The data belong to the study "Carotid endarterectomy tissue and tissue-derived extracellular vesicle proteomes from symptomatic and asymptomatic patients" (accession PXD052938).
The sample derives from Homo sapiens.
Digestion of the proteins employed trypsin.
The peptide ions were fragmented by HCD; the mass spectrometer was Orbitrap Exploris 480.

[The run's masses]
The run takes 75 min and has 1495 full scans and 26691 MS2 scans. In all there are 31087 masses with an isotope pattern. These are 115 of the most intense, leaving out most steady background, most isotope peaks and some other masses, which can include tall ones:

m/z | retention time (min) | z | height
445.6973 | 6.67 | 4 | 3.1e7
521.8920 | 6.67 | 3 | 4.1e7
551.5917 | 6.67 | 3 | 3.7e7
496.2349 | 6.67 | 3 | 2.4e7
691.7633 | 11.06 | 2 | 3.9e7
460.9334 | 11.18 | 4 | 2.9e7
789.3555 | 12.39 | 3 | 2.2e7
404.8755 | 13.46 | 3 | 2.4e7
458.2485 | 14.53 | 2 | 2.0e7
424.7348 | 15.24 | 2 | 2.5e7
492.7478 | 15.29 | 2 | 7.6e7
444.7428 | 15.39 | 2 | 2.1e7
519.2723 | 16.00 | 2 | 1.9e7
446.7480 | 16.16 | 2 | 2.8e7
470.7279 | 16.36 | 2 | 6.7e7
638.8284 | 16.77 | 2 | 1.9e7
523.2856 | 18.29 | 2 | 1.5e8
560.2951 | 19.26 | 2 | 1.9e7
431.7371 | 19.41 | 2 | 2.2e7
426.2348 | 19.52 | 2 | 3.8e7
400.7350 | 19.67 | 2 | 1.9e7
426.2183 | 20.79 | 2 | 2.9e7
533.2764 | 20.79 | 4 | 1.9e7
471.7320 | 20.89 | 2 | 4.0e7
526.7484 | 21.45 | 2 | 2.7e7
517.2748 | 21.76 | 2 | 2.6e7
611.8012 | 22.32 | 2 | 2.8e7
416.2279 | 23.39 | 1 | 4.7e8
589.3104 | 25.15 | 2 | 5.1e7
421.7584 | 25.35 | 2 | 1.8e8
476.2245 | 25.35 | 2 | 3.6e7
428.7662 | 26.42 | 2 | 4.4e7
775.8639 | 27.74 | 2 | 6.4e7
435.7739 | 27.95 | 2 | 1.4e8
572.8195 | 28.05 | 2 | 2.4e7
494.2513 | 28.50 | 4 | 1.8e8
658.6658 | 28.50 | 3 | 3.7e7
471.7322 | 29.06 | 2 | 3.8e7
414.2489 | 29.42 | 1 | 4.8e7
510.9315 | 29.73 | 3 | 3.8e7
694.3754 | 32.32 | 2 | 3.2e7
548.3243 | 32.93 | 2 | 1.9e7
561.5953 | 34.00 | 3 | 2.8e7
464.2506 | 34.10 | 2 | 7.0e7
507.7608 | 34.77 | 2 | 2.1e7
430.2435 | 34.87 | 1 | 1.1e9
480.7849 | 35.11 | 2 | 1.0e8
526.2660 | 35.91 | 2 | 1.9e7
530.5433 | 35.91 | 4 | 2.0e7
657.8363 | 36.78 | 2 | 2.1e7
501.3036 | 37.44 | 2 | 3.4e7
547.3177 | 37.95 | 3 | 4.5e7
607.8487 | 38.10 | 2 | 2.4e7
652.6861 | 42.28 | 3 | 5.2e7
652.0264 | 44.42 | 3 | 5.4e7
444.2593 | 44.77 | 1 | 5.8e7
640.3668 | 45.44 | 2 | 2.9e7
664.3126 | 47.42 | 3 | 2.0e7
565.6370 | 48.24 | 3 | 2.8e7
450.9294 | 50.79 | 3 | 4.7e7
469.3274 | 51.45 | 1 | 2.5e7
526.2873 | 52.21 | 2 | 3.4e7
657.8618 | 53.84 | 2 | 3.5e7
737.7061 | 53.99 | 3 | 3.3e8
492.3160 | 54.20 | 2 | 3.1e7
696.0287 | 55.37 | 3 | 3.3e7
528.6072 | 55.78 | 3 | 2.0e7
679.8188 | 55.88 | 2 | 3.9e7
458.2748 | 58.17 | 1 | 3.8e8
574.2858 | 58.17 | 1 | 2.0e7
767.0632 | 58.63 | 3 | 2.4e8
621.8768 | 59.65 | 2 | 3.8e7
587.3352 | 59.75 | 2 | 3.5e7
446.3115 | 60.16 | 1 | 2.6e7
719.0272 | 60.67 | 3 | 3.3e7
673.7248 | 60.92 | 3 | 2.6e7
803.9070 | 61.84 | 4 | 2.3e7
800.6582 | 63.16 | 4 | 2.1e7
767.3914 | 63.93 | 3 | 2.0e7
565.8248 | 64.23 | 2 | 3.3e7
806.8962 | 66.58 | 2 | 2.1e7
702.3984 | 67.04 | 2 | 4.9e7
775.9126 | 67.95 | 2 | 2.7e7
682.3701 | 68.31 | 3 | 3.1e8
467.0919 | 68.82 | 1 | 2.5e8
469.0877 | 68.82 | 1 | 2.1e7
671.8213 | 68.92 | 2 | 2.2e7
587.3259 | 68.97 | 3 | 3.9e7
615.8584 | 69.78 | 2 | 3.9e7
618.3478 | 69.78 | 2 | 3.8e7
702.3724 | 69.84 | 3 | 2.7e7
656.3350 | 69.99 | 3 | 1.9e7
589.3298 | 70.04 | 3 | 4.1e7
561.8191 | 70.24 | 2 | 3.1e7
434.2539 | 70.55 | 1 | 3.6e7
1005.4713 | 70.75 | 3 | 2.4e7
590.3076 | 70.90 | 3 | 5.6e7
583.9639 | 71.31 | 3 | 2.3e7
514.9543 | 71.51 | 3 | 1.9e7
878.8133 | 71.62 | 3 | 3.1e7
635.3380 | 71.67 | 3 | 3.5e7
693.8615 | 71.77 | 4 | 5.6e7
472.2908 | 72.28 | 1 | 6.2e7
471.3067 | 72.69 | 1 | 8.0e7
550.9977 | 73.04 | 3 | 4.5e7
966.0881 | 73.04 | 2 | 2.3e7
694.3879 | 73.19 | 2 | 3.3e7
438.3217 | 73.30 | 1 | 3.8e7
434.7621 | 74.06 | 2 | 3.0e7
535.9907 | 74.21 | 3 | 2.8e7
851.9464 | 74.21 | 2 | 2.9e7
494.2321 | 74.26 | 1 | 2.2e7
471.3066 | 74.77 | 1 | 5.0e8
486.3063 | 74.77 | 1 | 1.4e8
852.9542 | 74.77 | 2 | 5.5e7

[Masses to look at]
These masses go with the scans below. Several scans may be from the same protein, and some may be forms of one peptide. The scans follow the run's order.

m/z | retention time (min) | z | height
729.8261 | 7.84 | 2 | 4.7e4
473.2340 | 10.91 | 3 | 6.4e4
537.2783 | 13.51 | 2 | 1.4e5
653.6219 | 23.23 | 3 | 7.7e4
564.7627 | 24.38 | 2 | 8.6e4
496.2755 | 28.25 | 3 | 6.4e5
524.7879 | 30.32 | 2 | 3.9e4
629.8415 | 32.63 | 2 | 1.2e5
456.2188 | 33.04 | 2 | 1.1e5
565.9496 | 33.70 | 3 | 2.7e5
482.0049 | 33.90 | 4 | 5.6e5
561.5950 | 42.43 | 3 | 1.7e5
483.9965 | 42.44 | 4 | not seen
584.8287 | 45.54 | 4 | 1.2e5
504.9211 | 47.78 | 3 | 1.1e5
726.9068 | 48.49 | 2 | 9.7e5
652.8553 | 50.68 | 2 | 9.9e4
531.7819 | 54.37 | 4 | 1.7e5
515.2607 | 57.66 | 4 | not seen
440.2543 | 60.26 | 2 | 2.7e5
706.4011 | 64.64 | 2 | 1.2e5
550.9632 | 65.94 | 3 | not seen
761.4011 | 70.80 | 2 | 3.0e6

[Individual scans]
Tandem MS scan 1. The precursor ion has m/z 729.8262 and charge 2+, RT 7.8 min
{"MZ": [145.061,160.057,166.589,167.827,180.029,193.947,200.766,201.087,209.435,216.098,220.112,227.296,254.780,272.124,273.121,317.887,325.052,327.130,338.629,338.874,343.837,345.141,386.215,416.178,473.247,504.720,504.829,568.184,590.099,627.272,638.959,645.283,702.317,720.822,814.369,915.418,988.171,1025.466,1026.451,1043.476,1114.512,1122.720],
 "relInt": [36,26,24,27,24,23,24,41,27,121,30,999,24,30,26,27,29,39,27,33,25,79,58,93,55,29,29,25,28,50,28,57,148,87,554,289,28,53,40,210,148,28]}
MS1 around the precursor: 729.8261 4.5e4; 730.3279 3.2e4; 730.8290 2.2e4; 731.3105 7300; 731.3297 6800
Putative peptide: SGAEAQTPEDSPNR
Est. probability: 99%
Source protein: Trans-Golgi network integral membrane protein 2 (TGOLN2, O43493)
Identified fragments: 386.215 y3; 473.247 y4; 814.369 y7; 915.418 y8; 1043.476 y9; 1114.512 y10; 145.061 b2; 216.098 b3; 345.141 b4; 416.178 b5; 645.283 b7; 1025.466 y9-H2O; 1026.451 y9-NH3; 327.130 b4-H2O; 627.272 b7-H2O; 720.822 precursor-H2O^2+; 201.087 AE internal; 272.124 AEA internal

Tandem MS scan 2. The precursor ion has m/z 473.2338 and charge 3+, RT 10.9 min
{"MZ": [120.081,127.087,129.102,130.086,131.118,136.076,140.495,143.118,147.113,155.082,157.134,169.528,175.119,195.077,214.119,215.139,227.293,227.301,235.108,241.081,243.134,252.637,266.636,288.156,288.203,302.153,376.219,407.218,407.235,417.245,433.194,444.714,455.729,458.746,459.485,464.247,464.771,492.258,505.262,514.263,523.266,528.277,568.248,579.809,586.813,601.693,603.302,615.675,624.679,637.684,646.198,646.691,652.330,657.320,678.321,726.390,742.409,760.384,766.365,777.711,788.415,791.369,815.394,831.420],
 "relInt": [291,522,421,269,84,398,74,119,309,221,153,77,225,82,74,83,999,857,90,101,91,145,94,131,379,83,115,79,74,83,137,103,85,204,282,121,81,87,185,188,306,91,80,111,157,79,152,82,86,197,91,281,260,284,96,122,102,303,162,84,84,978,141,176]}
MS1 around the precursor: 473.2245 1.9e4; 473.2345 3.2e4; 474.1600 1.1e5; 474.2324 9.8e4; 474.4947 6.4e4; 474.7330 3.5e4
Putative peptide: ASHHVAYFEASAK
Est. probability: 99%
Source protein: Ras-related protein R-Ras (RRAS, P10301)
Identified fragments: 147.113 y1; 376.219 y4; 505.262 y5; 652.330 y6; 815.394 y7; 433.194 b4; 266.636 b5^2+; 603.302 b6; 302.153 b6^2+; 766.365 b7; 129.102 y1-H2O; 130.086 y1-NH3; 288.156 y3-NH3; 120.081 immonium F; 136.076 immonium Y

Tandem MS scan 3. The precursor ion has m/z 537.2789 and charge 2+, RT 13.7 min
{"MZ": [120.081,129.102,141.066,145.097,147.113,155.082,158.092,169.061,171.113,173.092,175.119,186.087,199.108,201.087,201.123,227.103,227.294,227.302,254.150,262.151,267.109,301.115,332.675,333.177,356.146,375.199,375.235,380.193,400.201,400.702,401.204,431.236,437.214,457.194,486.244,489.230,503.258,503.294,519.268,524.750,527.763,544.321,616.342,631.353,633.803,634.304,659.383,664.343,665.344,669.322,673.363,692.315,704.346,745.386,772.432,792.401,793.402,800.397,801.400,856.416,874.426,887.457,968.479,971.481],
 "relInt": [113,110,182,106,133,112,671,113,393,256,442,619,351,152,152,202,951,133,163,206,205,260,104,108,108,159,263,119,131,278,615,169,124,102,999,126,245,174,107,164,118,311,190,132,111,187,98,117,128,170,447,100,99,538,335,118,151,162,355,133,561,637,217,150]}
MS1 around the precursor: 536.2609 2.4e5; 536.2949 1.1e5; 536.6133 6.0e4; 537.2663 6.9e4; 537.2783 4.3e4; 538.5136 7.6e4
Putative peptide: NADVELQQR as its M+1 isotope
Est. probability: 80%
Identified fragments: 175.119 y1; 431.236 y3; 544.321 y4; 673.363 y5; 772.432 y6; 887.457 y7; 186.087 b2; 301.115 b3; 169.061 b2-NH3; 158.092 a2; 527.763 precursor-H2O^2+

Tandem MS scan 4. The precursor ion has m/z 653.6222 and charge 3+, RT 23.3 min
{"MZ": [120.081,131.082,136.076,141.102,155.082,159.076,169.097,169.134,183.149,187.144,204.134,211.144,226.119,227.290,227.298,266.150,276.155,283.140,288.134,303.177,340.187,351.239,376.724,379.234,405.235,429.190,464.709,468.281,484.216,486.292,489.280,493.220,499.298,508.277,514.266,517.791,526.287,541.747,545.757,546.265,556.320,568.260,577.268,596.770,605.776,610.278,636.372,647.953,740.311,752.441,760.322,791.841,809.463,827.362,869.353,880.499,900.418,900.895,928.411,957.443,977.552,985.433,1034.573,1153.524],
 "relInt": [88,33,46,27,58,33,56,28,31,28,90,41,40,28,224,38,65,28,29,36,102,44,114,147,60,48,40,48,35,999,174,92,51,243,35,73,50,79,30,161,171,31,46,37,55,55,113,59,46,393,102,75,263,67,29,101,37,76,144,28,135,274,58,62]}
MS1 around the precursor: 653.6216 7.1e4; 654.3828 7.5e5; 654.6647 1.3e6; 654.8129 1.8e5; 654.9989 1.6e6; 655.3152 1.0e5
Putative peptide: GTFAHRDFSAEYEEDGK
Est. probability: 90%
Source protein: Apolipoprotein B-100 (APOB, P04114)
Identified fragments: 204.134 y2; 740.311 y6; 869.353 y7; 791.841 y13^2+; 827.362 y14^2+; 900.895 y15^2+; 159.076 b2; 545.757 b10^2+; 610.278 b11^2+; 288.134 b3-H2O; 131.082 a2; 647.953 precursor-NH3^3+; 120.081 immonium F; 136.076 immonium Y

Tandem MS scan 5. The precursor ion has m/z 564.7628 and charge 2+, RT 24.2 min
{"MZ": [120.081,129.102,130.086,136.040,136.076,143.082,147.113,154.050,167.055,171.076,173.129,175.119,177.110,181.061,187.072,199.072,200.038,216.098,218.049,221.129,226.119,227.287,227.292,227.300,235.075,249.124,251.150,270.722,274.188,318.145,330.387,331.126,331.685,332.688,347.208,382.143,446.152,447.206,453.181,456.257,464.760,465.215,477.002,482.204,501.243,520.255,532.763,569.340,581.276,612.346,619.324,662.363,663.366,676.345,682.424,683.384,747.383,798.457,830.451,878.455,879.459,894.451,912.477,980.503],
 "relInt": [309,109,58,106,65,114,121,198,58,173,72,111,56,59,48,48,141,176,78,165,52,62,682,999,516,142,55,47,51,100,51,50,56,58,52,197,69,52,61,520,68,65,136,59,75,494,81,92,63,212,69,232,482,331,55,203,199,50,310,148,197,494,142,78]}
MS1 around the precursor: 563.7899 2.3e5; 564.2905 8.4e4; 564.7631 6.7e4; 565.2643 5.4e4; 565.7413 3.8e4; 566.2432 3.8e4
Putative peptide: SM[Oxidation]FAGVPTM[Oxidation]R
Est. probability: 99%
Source protein: Surfeit locus protein 4 (SURF4, O15260)
Identified fragments: 175.119 y1; 520.255 y4; 619.324 y5; 676.345 y6; 747.383 y7; 894.451 y8; 235.075 b2; 382.143 b3; 453.181 b4; 456.257 y4-CH4SO; 612.346 y6-CH4SO; 683.384 y7-CH4SO; 830.451 y8-CH4SO; 171.076 b2-CH4SO; 318.145 b3-CH4SO; 532.763 precursor-CH4SO^2+; 120.081 immonium F

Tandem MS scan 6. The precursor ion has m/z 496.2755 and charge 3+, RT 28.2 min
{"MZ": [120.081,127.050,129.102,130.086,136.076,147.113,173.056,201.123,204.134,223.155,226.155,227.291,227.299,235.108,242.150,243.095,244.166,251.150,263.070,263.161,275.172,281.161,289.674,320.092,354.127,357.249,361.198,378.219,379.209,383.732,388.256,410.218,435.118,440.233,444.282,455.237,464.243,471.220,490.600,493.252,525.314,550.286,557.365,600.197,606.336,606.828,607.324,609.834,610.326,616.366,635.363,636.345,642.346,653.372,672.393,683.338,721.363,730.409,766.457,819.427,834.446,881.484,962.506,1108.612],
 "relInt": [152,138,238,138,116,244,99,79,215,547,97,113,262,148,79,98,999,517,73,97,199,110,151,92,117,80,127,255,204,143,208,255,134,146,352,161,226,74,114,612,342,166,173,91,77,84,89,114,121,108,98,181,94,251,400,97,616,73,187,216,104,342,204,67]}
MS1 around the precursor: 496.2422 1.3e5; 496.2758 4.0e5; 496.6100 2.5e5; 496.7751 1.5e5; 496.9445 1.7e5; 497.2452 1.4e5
Putative peptide: HIQNIDIQHLAGK
Est. probability: 99%
Source protein: Apolipoprotein B-100 (APOB, P04114)
Identified fragments: 147.113 y1; 204.134 y2; 275.172 y3; 388.256 y4; 525.314 y5; 263.161 y5^2+; 653.372 y6; 766.457 y7; 383.732 y7^2+; 881.484 y8; 1108.612 y10; 251.150 b2; 379.209 b3; 493.252 b4; 606.336 b5; 721.363 b6; 834.446 b7; 962.506 b8; 550.286 b9^2+; 606.828 b10^2+; 642.346 b11^2+; 129.102 y1-H2O; 130.086 y1-NH3; 636.345 y6-NH3; 609.834 y11-H2O^2+; 610.326 y11-NH3^2+; 361.198 b3-H2O; 223.155 a2; 490.600 precursor-NH3^3+; 242.150 IQ internal; 471.220 QNID internal; 607.324 b10^2+ 13C
Likely also present: GDM[Oxidation]DISLPK (2+), giving 173.056 b2; 244.166 y2; 320.092 b3; 357.249 y3; 435.118 b4; 444.282 y4; 557.365 y5; 672.393 y6; 819.427 y7

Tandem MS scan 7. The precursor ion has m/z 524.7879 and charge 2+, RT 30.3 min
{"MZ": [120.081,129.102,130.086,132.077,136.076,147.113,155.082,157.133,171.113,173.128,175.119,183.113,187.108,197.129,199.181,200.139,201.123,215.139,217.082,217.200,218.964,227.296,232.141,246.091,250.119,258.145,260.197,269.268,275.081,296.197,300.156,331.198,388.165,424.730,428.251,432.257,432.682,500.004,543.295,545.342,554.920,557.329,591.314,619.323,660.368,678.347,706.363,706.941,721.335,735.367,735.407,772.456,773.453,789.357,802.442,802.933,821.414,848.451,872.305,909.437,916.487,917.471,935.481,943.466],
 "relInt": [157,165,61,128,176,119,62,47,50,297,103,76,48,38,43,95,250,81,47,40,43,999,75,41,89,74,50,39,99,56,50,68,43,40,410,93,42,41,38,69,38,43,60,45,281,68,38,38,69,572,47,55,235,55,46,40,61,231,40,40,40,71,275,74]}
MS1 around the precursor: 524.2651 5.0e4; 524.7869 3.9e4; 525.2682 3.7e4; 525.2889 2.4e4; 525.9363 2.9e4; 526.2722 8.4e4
Putative peptide: ISIGSYPPSK
Est. probability: 99%
Source protein: Prolyl endopeptidase FAP (FAP, Q12884)
Identified fragments: 147.113 y1; 331.198 y3; 428.251 y4; 591.314 y5; 678.347 y6; 735.367 y7; 848.451 y8; 424.730 y8^2+; 935.481 y9; 201.123 b2; 129.102 y1-H2O; 130.086 y1-NH3; 917.471 y9-H2O; 183.113 b2-H2O; 296.197 b3-H2O; 173.128 a2; 258.145 SIG internal; 136.076 immonium Y

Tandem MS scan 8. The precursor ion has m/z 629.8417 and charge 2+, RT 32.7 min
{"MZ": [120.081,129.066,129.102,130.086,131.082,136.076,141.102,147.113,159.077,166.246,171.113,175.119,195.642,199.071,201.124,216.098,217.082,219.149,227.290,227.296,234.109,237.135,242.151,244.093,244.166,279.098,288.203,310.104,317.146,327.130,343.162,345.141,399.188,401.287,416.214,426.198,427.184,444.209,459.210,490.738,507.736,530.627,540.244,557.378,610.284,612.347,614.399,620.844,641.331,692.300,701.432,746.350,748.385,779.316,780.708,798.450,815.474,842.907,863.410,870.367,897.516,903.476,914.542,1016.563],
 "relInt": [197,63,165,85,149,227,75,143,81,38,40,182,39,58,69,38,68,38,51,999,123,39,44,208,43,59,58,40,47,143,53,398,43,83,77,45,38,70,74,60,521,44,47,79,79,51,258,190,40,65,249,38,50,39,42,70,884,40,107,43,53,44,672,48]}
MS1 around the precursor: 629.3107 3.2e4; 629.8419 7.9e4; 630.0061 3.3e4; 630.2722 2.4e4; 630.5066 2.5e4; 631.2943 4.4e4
Putative peptide: TN[Deamidated]QVNSGGVLLR
Est. probability: 98%
Source protein: Complement C1q subcomponent subunit C (C1QC, P02747)
Identified fragments: 175.119 y1; 288.203 y2; 401.287 y3; 557.378 y5; 614.399 y6; 701.432 y7; 815.474 y8; 914.542 y9; 217.082 b2; 345.141 b3; 444.209 b4; 798.450 y8-NH3; 897.516 y9-NH3; 199.071 b2-H2O; 327.130 b3-H2O; 426.198 b4-H2O; 427.184 b4-NH3; 540.244 b5-H2O; 317.146 a3; 416.214 a4; 216.098 N[Deamidated]Q-CO internal; 244.093 N[Deamidated]Q internal; 343.162 N[Deamidated]QV internal

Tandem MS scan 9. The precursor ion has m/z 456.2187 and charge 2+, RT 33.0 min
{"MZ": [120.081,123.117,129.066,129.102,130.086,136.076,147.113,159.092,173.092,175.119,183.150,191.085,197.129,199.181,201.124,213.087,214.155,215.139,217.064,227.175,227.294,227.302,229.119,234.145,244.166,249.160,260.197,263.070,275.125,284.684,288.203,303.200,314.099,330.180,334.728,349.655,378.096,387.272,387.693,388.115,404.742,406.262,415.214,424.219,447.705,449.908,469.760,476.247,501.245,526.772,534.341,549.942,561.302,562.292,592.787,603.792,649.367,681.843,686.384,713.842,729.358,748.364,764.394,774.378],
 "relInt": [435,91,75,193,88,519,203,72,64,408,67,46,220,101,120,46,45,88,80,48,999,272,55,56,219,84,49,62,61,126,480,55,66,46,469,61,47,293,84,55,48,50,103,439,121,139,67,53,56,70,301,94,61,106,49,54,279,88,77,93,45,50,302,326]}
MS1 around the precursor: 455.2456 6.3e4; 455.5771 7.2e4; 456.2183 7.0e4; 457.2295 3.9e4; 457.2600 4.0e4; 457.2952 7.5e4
Putative peptide: M[Oxidation]DDFVLR
Est. probability: 99%
Source protein: SID1 transmembrane family member 2 (SIDT2, Q8NBJ9)
Identified fragments: 175.119 y1; 288.203 y2; 387.272 y3; 534.341 y4; 649.367 y5; 764.394 y6; 263.070 b2; 378.096 b3; 314.099 b3-CH4SO; 424.219 precursor-CH4SO^2+; 447.705 precursor-NH3^2+; 120.081 immonium F

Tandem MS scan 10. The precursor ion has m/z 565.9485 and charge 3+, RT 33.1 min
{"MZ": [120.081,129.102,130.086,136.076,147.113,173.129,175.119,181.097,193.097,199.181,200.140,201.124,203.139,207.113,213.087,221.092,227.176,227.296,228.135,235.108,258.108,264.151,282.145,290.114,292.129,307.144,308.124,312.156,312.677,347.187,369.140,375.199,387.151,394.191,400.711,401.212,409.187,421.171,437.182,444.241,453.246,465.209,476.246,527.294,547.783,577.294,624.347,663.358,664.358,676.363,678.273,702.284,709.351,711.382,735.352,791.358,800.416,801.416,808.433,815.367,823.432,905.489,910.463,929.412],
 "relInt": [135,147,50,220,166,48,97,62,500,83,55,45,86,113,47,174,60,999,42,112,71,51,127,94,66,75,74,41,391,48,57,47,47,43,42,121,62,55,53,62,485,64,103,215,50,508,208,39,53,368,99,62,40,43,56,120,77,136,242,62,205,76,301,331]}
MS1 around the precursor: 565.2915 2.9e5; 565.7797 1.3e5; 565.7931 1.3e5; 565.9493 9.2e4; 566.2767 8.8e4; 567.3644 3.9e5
Putative peptide: YQEQELPPSPPSAPR
Est. probability: 99%
Source protein: Ras-related protein R-Ras (RRAS, P10301)
Identified fragments: 175.119 y1; 527.294 y5; 264.151 y5^2+; 624.347 y6; 312.677 y6^2+; 711.382 y7; 808.433 y8; 905.489 y9; 453.246 y9^2+; 292.129 b2; 421.171 b3; 678.273 b5; 791.358 b6; 207.113 y4-NH3^2+; 347.187 y7-H2O^2+; 444.241 y9-H2O^2+; 282.145 PPS internal; 369.140 EQE-H2O internal; 387.151 EQE internal; 136.076 immonium Y

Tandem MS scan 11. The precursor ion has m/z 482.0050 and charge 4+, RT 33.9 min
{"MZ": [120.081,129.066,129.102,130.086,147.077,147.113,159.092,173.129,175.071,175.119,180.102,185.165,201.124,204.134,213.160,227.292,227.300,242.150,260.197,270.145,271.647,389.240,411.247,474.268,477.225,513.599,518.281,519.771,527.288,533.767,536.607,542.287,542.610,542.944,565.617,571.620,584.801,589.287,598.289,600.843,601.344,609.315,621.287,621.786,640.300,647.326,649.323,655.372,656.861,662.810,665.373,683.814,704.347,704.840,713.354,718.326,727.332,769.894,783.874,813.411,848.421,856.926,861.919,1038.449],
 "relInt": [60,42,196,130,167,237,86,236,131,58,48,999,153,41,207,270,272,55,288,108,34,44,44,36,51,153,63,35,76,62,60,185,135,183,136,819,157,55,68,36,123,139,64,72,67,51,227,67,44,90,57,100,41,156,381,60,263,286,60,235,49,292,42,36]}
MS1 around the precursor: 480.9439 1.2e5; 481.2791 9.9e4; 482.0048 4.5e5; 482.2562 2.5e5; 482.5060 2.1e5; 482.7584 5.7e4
Putative peptide: VISSLQEDRHLEEELK
Est. probability: 99%
Source protein: High affinity immunoglobulin gamma Fc receptor I (FCGR1A, P12314) (or a close relative)
Identified fragments: 147.113 y1; 260.197 y2; 389.240 y3; 518.281 y4; 647.326 y5; 527.288 y8^2+; 584.801 y9^2+; 649.323 y10^2+; 713.354 y11^2+; 769.894 y12^2+; 513.599 y12^3+; 813.411 y13^2+; 542.610 y13^3+; 856.926 y14^2+; 571.620 y14^3+; 609.315 y15^3+; 213.160 b2; 129.102 y1-H2O; 130.086 y1-NH3; 704.347 y11-H2O^2+; 704.840 y11-NH3^2+; 848.421 y14-NH3^2+; 185.165 a2; 147.077 SS-CO internal; 173.129 IS-CO internal; 175.071 SS internal; 201.124 IS internal; 242.150 LQ internal; 542.944 y13^3+ 13C

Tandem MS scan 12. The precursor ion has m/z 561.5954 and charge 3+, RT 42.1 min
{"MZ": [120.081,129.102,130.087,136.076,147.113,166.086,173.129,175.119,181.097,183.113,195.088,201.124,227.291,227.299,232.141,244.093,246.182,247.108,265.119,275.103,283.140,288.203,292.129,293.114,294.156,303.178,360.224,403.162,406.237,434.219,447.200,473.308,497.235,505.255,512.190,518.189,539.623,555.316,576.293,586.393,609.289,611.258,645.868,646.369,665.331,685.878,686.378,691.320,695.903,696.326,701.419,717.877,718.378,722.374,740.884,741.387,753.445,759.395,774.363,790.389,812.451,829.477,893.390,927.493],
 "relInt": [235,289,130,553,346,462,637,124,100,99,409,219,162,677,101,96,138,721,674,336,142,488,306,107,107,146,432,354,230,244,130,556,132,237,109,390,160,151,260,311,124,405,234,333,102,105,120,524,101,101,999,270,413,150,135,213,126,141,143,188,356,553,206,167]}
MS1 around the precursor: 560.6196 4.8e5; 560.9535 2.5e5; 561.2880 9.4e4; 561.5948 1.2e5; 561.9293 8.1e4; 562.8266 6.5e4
Putative peptide: DW[Oxidation]HGVPGQVDAAMAGR
Est. probability: 65%
Next best: DWH[Oxidation]GVPGQVDAAMAGR [5%]
Source protein: Vitronectin (VTN, P04004), if the peptide is right
Identified fragments for the leading candidate: 175.119 y1; 232.141 y2; 303.178 y3; 434.219 y4; 505.255 y5; 576.293 y6; 691.320 y7; 790.389 y8; 512.190 b4; 611.258 b5; 893.390 b8; 447.200 b8^2+

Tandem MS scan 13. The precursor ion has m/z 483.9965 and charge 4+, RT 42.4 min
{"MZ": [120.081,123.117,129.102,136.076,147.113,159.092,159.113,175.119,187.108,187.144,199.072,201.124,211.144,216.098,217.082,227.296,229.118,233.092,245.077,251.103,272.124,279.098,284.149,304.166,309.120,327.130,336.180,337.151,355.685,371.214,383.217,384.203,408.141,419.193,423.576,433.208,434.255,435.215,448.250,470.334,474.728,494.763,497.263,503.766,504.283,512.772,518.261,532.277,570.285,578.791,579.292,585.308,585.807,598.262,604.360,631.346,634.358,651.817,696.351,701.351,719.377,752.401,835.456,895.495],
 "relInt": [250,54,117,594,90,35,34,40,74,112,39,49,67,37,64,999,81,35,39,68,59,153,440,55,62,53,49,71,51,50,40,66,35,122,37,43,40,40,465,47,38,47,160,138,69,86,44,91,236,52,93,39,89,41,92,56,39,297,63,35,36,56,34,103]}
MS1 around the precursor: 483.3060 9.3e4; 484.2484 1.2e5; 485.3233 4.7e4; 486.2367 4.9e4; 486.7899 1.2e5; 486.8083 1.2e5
Putative peptide: IDVGFVYDEPGHAVMRK
Est. probability: 99%
Source protein: Myoferlin (MYOF, Q9NZM1)
Identified fragments: 147.113 y1; 434.255 y3; 604.360 y5; 371.214 y6^2+; 895.495 y8; 448.250 y8^2+; 512.772 y9^2+; 570.285 y10^2+; 651.817 y11^2+; 701.351 y12^2+; 229.118 b2; 532.277 b5; 631.346 b6; 129.102 y1-H2O; 503.766 y9-H2O^2+; 201.124 a2; 504.283 a5; 272.124 DVG internal; 304.166 VGF internal; 408.141 YDE internal; 419.193 DVGF internal; 120.081 immonium F; 136.076 immonium Y

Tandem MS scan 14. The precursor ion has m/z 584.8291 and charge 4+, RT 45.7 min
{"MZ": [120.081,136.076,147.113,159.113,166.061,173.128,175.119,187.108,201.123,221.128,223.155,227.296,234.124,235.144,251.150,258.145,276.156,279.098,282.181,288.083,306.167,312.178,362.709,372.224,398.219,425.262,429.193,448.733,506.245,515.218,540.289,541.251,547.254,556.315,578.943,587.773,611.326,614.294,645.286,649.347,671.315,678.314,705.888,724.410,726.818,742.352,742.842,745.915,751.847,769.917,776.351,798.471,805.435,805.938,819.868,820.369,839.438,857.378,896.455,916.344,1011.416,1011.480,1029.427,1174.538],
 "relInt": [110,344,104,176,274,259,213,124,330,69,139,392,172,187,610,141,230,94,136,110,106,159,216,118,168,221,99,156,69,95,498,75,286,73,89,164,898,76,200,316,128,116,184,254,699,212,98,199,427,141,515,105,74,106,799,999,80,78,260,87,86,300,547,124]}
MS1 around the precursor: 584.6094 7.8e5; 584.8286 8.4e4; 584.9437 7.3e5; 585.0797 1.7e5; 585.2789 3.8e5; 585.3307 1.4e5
Putative peptide: IREVTQRLN[Deamidated]GEIQALELPQK
Est. probability: 35%
Next best: IREVTQ[Deamidated]RLNGEIQALELPQK [20%]
Source protein: Apolipoprotein B-100 (APOB, P04114), if the peptide is right
Identified fragments for the leading candidate: 147.113 y1; 372.224 y3; 798.471 y7; 556.315 b9^2+; 649.347 b11^2+; 705.888 b12^2+; 769.917 b13^2+; 805.435 b14^2+; 258.145 y2-NH3; 805.938 b14^2+ 13C

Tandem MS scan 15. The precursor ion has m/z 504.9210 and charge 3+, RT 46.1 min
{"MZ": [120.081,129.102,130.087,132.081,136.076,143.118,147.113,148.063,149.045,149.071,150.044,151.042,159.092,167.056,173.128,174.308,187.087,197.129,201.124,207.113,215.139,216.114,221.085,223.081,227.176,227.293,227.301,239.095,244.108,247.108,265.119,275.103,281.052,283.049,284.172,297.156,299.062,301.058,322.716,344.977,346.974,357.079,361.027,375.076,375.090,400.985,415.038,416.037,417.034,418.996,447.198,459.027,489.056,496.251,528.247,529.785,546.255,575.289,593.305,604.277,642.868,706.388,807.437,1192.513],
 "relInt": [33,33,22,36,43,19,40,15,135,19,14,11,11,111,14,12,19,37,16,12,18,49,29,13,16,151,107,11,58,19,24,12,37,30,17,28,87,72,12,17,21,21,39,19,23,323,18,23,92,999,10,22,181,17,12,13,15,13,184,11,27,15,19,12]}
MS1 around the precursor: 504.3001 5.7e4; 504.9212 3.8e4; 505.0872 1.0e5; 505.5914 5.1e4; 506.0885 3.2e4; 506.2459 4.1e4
Putative peptide: GWEYGITIPPDHK
Est. probability: 90%
Source protein: Myoferlin (MYOF, Q9NZM1)
Identified fragments: 147.113 y1; 284.172 y2; 496.251 y4; 593.305 y5; 297.156 y5^2+; 706.388 y6; 807.437 y7; 244.108 b2; 129.102 y1-H2O; 130.087 y1-NH3; 575.289 y5-H2O; 216.114 a2; 136.076 immonium Y; 159.092 immonium W

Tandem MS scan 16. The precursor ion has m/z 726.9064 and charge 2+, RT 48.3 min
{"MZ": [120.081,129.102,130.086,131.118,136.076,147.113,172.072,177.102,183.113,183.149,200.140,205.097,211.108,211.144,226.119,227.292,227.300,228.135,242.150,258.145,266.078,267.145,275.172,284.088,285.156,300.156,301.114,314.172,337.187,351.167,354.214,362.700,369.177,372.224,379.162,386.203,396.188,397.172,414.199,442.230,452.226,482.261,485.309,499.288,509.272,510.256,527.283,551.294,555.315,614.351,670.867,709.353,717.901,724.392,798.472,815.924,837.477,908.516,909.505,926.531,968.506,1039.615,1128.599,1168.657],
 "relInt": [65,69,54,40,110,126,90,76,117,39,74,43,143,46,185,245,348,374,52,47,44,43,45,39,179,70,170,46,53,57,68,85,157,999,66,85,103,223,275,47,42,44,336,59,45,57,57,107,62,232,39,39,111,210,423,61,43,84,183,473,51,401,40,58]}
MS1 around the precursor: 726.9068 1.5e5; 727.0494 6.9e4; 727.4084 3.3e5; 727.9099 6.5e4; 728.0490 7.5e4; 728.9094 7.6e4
Putative peptide: LNGEIQALELPQK
Est. probability: 99%
Source protein: Apolipoprotein B-100 (APOB, P04114)
Identified fragments: 147.113 y1; 275.172 y2; 372.224 y3; 485.309 y4; 614.351 y5; 798.472 y7; 926.531 y8; 1039.615 y9; 1168.657 y10; 228.135 b2; 285.156 b3; 414.199 b4; 527.283 b5; 968.506 b9; 129.102 y1-H2O; 130.086 y1-NH3; 258.145 y2-NH3; 354.214 y3-H2O; 908.516 y8-H2O; 909.505 y8-NH3; 211.108 b2-NH3; 267.145 b3-H2O; 396.188 b4-H2O; 397.172 b4-NH3; 509.272 b5-H2O; 510.256 b5-NH3; 709.353 b7-NH3; 200.140 a2; 386.203 a4; 499.288 a5; 717.901 precursor-H2O^2+; 172.072 NG internal; 183.149 LP-CO internal; 211.144 LP internal; 226.119 PQ internal; 242.150 IQ internal; 300.156 GEI internal; 301.114 NGE internal; 314.172 ALE internal; 442.230 EIQA internal

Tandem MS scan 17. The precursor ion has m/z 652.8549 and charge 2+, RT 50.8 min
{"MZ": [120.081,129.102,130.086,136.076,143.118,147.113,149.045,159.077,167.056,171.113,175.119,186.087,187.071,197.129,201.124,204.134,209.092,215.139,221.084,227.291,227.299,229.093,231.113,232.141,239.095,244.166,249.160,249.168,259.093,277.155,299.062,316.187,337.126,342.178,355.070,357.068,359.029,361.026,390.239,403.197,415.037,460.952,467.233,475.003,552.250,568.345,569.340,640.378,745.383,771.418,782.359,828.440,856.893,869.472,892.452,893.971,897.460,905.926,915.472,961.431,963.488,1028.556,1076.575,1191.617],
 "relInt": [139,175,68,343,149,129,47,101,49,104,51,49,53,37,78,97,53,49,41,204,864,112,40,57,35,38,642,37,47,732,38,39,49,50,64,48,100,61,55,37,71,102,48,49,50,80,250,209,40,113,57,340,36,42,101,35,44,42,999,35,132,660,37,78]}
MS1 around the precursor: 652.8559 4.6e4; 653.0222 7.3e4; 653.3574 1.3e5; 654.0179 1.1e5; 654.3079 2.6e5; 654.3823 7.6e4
Putative peptide: IYISGMAPRPSL
Est. probability: 99%
Source protein: Vitronectin (VTN, P04004)
Identified fragments: 316.187 y3; 569.340 y5; 640.378 y6; 771.418 y7; 828.440 y8; 915.472 y9; 1028.556 y10; 1191.617 y11; 277.155 b2; 390.239 b3; 201.124 y2-H2O; 897.460 y9-H2O; 249.160 a2; 136.076 immonium Y

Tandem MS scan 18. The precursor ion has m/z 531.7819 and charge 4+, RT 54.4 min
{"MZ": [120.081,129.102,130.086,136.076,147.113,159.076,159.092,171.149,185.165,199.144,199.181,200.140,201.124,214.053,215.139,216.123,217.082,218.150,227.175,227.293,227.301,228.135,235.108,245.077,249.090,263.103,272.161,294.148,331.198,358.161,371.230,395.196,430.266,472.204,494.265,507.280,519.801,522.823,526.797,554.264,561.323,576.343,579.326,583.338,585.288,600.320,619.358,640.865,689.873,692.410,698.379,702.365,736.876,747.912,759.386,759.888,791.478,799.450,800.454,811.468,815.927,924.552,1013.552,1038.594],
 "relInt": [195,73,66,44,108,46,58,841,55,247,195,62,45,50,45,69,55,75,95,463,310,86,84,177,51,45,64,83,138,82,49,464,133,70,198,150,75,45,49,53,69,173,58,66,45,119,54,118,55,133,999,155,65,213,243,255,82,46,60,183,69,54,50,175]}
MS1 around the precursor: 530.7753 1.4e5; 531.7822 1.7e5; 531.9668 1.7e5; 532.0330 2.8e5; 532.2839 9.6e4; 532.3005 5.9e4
Putative peptide: IIAHELAHQWFGNLVTM[Oxidation]K
Est. probability: 99%
Source protein: Leucyl-cystinyl aminopeptidase (LNPEP, Q9UIQ6)
Identified fragments: 147.113 y1; 294.148 y2; 395.196 y3; 494.265 y4; 227.175 b2; 1013.552 b9; 507.280 b9^2+; 600.320 b10^2+; 702.365 b12^2+; 759.386 b13^2+; 815.927 b14^2+; 129.102 y1-H2O; 130.086 y1-NH3; 331.198 y3-CH4SO; 430.266 y4-CH4SO; 199.181 a2; 120.081 immonium F; 159.092 immonium W; 759.888 b13^2+ 13C
Likely also present: VVDELNLLHTELAK (3+), giving 199.144 b2; 218.150 y2; 561.323 y5; 698.379 y6; 811.468 y7; 924.552 y8; 1038.594 y9

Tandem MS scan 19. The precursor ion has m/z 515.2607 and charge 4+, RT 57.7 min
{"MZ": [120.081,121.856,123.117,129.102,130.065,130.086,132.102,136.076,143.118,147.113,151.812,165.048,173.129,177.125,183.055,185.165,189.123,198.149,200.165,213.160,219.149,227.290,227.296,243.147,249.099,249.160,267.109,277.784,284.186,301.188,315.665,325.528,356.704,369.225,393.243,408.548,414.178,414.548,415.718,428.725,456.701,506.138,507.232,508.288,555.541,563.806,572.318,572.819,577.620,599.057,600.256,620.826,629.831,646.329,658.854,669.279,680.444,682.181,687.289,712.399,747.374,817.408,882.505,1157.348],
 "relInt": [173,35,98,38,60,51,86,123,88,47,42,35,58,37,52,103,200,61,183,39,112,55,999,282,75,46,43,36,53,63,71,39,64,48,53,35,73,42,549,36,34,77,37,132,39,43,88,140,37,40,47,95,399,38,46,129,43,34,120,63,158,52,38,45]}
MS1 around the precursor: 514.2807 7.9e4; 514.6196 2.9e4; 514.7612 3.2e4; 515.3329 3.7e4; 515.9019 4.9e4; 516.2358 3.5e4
Putative peptide: EHFWSIDQTEFRIPPR
Est. probability: 99%
Source protein: Myoferlin (MYOF, Q9NZM1)
Identified fragments: 369.225 y3; 393.243 y6^2+; 508.288 y8^2+; 572.318 y9^2+; 629.831 y10^2+; 267.109 b2; 414.178 b3; 600.256 b4; 687.289 b5; 563.806 y9-NH3^2+; 620.826 y10-H2O^2+; 249.099 b2-H2O; 669.279 b5-H2O; 120.081 immonium F

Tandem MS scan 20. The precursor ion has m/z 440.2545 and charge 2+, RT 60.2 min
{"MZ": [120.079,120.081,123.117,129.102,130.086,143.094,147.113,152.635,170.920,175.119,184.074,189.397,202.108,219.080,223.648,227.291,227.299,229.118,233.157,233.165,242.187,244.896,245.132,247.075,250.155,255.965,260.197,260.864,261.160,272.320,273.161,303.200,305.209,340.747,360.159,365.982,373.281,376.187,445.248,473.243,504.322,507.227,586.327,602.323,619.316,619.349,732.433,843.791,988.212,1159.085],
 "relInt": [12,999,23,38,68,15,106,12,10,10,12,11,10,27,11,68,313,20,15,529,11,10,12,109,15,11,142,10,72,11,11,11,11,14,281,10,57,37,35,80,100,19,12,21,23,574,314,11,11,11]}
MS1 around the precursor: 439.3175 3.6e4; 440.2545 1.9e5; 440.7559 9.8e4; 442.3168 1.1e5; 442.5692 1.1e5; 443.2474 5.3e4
Putative peptide: FLDMLIK
Est. probability: 99%
Source protein: Apolipoprotein B-100 (APOB, P04114)
Identified fragments: 147.113 y1; 260.197 y2; 373.281 y3; 504.322 y4; 619.349 y5; 732.433 y6; 261.160 b2; 376.187 b3; 507.227 b4; 129.102 y1-H2O; 130.086 y1-NH3; 242.187 y2-H2O; 602.323 y5-NH3; 233.165 a2; 219.080 DM-CO internal; 229.118 LD internal; 245.132 ML internal; 247.075 DM internal; 360.159 LDM internal; 473.243 LDML internal; 120.081 immonium F

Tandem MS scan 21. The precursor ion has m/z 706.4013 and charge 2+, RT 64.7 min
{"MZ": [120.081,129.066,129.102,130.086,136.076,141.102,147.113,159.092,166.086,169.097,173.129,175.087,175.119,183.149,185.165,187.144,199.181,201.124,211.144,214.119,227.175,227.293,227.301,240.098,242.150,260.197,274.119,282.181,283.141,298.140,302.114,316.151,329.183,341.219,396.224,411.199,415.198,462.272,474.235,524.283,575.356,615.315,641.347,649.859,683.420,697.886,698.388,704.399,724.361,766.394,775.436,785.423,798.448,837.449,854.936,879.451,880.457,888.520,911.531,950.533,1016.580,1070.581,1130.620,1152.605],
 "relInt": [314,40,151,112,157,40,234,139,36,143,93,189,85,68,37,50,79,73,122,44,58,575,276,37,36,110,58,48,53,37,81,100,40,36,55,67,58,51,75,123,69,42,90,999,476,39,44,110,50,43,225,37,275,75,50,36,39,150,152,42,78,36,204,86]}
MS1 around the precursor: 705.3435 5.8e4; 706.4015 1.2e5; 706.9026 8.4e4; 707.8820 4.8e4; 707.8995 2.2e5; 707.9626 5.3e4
Putative peptide: IPANQLAELW[Oxidation]LK
Est. probability: 90%
Source protein: Myoferlin (MYOF, Q9NZM1)
Identified fragments: 147.113 y1; 260.197 y2; 462.272 y3; 575.356 y4; 704.399 y5; 775.436 y6; 888.520 y7; 1016.580 y8; 1130.620 y9; 649.859 y11^2+; 211.144 b2; 282.181 b3; 396.224 b4; 524.283 b5; 837.449 b8; 950.533 b9; 1152.605 b10; 129.102 y1-H2O; 130.086 y1-NH3; 641.347 y11-NH3^2+; 183.149 a2; 697.886 precursor-NH3^2+; 141.102 PA-CO internal; 169.097 PA internal; 242.150 QL internal; 283.141 PAN internal; 411.199 PANQ internal; 159.092 immonium W; 698.388 precursor-NH3^2+ 13C

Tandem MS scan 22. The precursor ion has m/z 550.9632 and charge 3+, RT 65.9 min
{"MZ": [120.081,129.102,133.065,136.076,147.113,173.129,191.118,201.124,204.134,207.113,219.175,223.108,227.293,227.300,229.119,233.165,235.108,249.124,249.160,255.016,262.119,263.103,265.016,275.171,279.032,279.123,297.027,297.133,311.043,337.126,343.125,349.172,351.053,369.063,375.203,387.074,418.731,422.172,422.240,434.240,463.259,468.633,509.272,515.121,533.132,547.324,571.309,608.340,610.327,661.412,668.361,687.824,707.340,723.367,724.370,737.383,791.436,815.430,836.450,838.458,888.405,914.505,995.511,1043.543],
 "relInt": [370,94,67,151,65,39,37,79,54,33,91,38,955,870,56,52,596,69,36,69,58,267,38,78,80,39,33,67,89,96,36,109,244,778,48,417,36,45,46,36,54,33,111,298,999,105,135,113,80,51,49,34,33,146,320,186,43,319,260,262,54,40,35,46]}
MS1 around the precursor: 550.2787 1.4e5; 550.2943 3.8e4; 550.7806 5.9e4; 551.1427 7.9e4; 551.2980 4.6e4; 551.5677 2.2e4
Putative peptide: KN[Deamidated]LVDPFVEVSFAGK
Est. probability: 95%
Source protein: Myoferlin (MYOF, Q9NZM1) (or a close relative)
Identified fragments: 147.113 y1; 204.134 y2; 275.171 y3; 422.240 y4; 509.272 y5; 608.340 y6; 737.383 y7; 836.450 y8; 418.731 y8^2+; 571.309 b5; 668.361 b6; 815.430 b7; 914.505 b8; 1043.543 b9; 724.370 b13^2+; 129.102 y1-H2O; 120.081 immonium F

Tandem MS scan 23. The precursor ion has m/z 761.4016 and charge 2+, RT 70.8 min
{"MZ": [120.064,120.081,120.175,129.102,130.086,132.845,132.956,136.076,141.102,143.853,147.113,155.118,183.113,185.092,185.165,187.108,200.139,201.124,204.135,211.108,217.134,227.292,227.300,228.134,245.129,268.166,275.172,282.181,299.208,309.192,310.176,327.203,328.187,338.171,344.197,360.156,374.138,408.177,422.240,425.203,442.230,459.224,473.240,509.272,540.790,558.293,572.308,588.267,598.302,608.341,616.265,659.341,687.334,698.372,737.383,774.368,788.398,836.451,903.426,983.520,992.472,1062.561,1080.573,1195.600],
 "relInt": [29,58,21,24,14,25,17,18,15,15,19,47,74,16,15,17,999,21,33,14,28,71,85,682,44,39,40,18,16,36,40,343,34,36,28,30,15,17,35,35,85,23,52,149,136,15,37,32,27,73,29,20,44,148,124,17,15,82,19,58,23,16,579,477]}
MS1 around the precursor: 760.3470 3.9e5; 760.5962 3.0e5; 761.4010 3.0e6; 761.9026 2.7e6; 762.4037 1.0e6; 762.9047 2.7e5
Compared with scan 22, this peptide measures about 129.08 Da lighter. Shared peaks include that scan's y1, y2, y3, y4, y5, y6, y7 and y8. Shifted by that mass: scan 22's b5 to 442.230 (b4 here).
Putative peptide: NLVDPFVEVSFAGK
Est. probability: 99%
Source protein: Myoferlin (MYOF, Q9NZM1) (or a close relative)
Identified fragments: 147.113 y1; 204.135 y2; 275.172 y3; 422.240 y4; 509.272 y5; 608.341 y6; 737.383 y7; 836.451 y8; 983.520 y9; 1080.573 y10; 540.790 y10^2+; 1195.600 y11; 598.302 y11^2+; 228.134 b2; 327.203 b3; 442.230 b4; 129.102 y1-H2O; 130.086 y1-NH3; 187.108 y2-NH3; 1062.561 y10-H2O; 211.108 b2-NH3; 309.192 b3-H2O; 310.176 b3-NH3; 425.203 b4-NH3; 200.139 a2; 299.208 a3; 217.134 PF-CO internal; 245.129 PF internal; 328.187 LVD internal; 344.197 PFV internal; 360.156 DPF internal; 459.224 VDPF internal; 473.240 PFVE internal; 572.308 PFVEV internal; 659.341 PFVEVS internal; 120.081 immonium F

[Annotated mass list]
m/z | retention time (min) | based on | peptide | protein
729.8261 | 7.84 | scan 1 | SGAEAQTPEDSPNR | TGOLN2
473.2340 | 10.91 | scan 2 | ASHHVAYFEASAK | RRAS
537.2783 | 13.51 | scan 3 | NADVELQQR as its M+1 isotope (uncertain) | -
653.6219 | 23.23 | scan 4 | GTFAHRDFSAEYEEDGK | APOB
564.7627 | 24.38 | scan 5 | SM[Oxidation]FAGVPTM[Oxidation]R | SURF4
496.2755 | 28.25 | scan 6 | HIQNIDIQHLAGK | APOB
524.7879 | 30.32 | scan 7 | ISIGSYPPSK | FAP
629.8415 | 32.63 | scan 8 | TN[Deamidated]QVNSGGVLLR | C1QC
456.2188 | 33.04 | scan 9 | M[Oxidation]DDFVLR | SIDT2
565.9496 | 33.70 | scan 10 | YQEQELPPSPPSAPR | RRAS
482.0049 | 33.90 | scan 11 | VISSLQEDRHLEEELK | FCGR1A (or a close relative)
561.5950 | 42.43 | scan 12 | DW[Oxidation]HGVPGQVDAAMAGR (uncertain) | VTN, if the peptide is right
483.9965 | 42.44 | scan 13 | IDVGFVYDEPGHAVMRK | MYOF
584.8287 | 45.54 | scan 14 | IREVTQRLN[Deamidated]GEIQALELPQK (only a guess) | APOB, if the peptide is right
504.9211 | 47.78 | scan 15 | GWEYGITIPPDHK | MYOF
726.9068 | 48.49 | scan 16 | LNGEIQALELPQK | APOB
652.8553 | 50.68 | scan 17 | IYISGMAPRPSL | VTN
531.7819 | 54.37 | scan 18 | IIAHELAHQWFGNLVTM[Oxidation]K | LNPEP
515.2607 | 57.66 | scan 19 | EHFWSIDQTEFRIPPR | MYOF
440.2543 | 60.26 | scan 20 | FLDMLIK | APOB
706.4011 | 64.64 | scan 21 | IPANQLAELW[Oxidation]LK | MYOF
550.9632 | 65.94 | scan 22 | KN[Deamidated]LVDPFVEVSFAGK | MYOF (or a close relative)
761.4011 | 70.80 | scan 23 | NLVDPFVEVSFAGK | MYOF (or a close relative)

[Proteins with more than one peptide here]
- Scans 2 and 10: 2 peptides of Ras-related protein R-Ras (RRAS, P10301). These scans cover residues 162-174 and 193-207 of its 218 residues.
- Scans 4, 6, 16 and 20: 4 peptides of Apolipoprotein B-100 (APOB, P04114). These scans cover residues 2272-2284, 2419-2425, 2450-2462 and 3947-3963 of its 4563 residues. Scan 14 may belong here too.
- Scans 13, 15, 19, 21, 22 and 23: 6 peptides of Myoferlin (MYOF, Q9NZM1). These scans cover residues 282-298, 392-406, 682-693, 992-1004 and 1867-1882 of its 2061 residues. 2 of the peptides could also come from a close relative.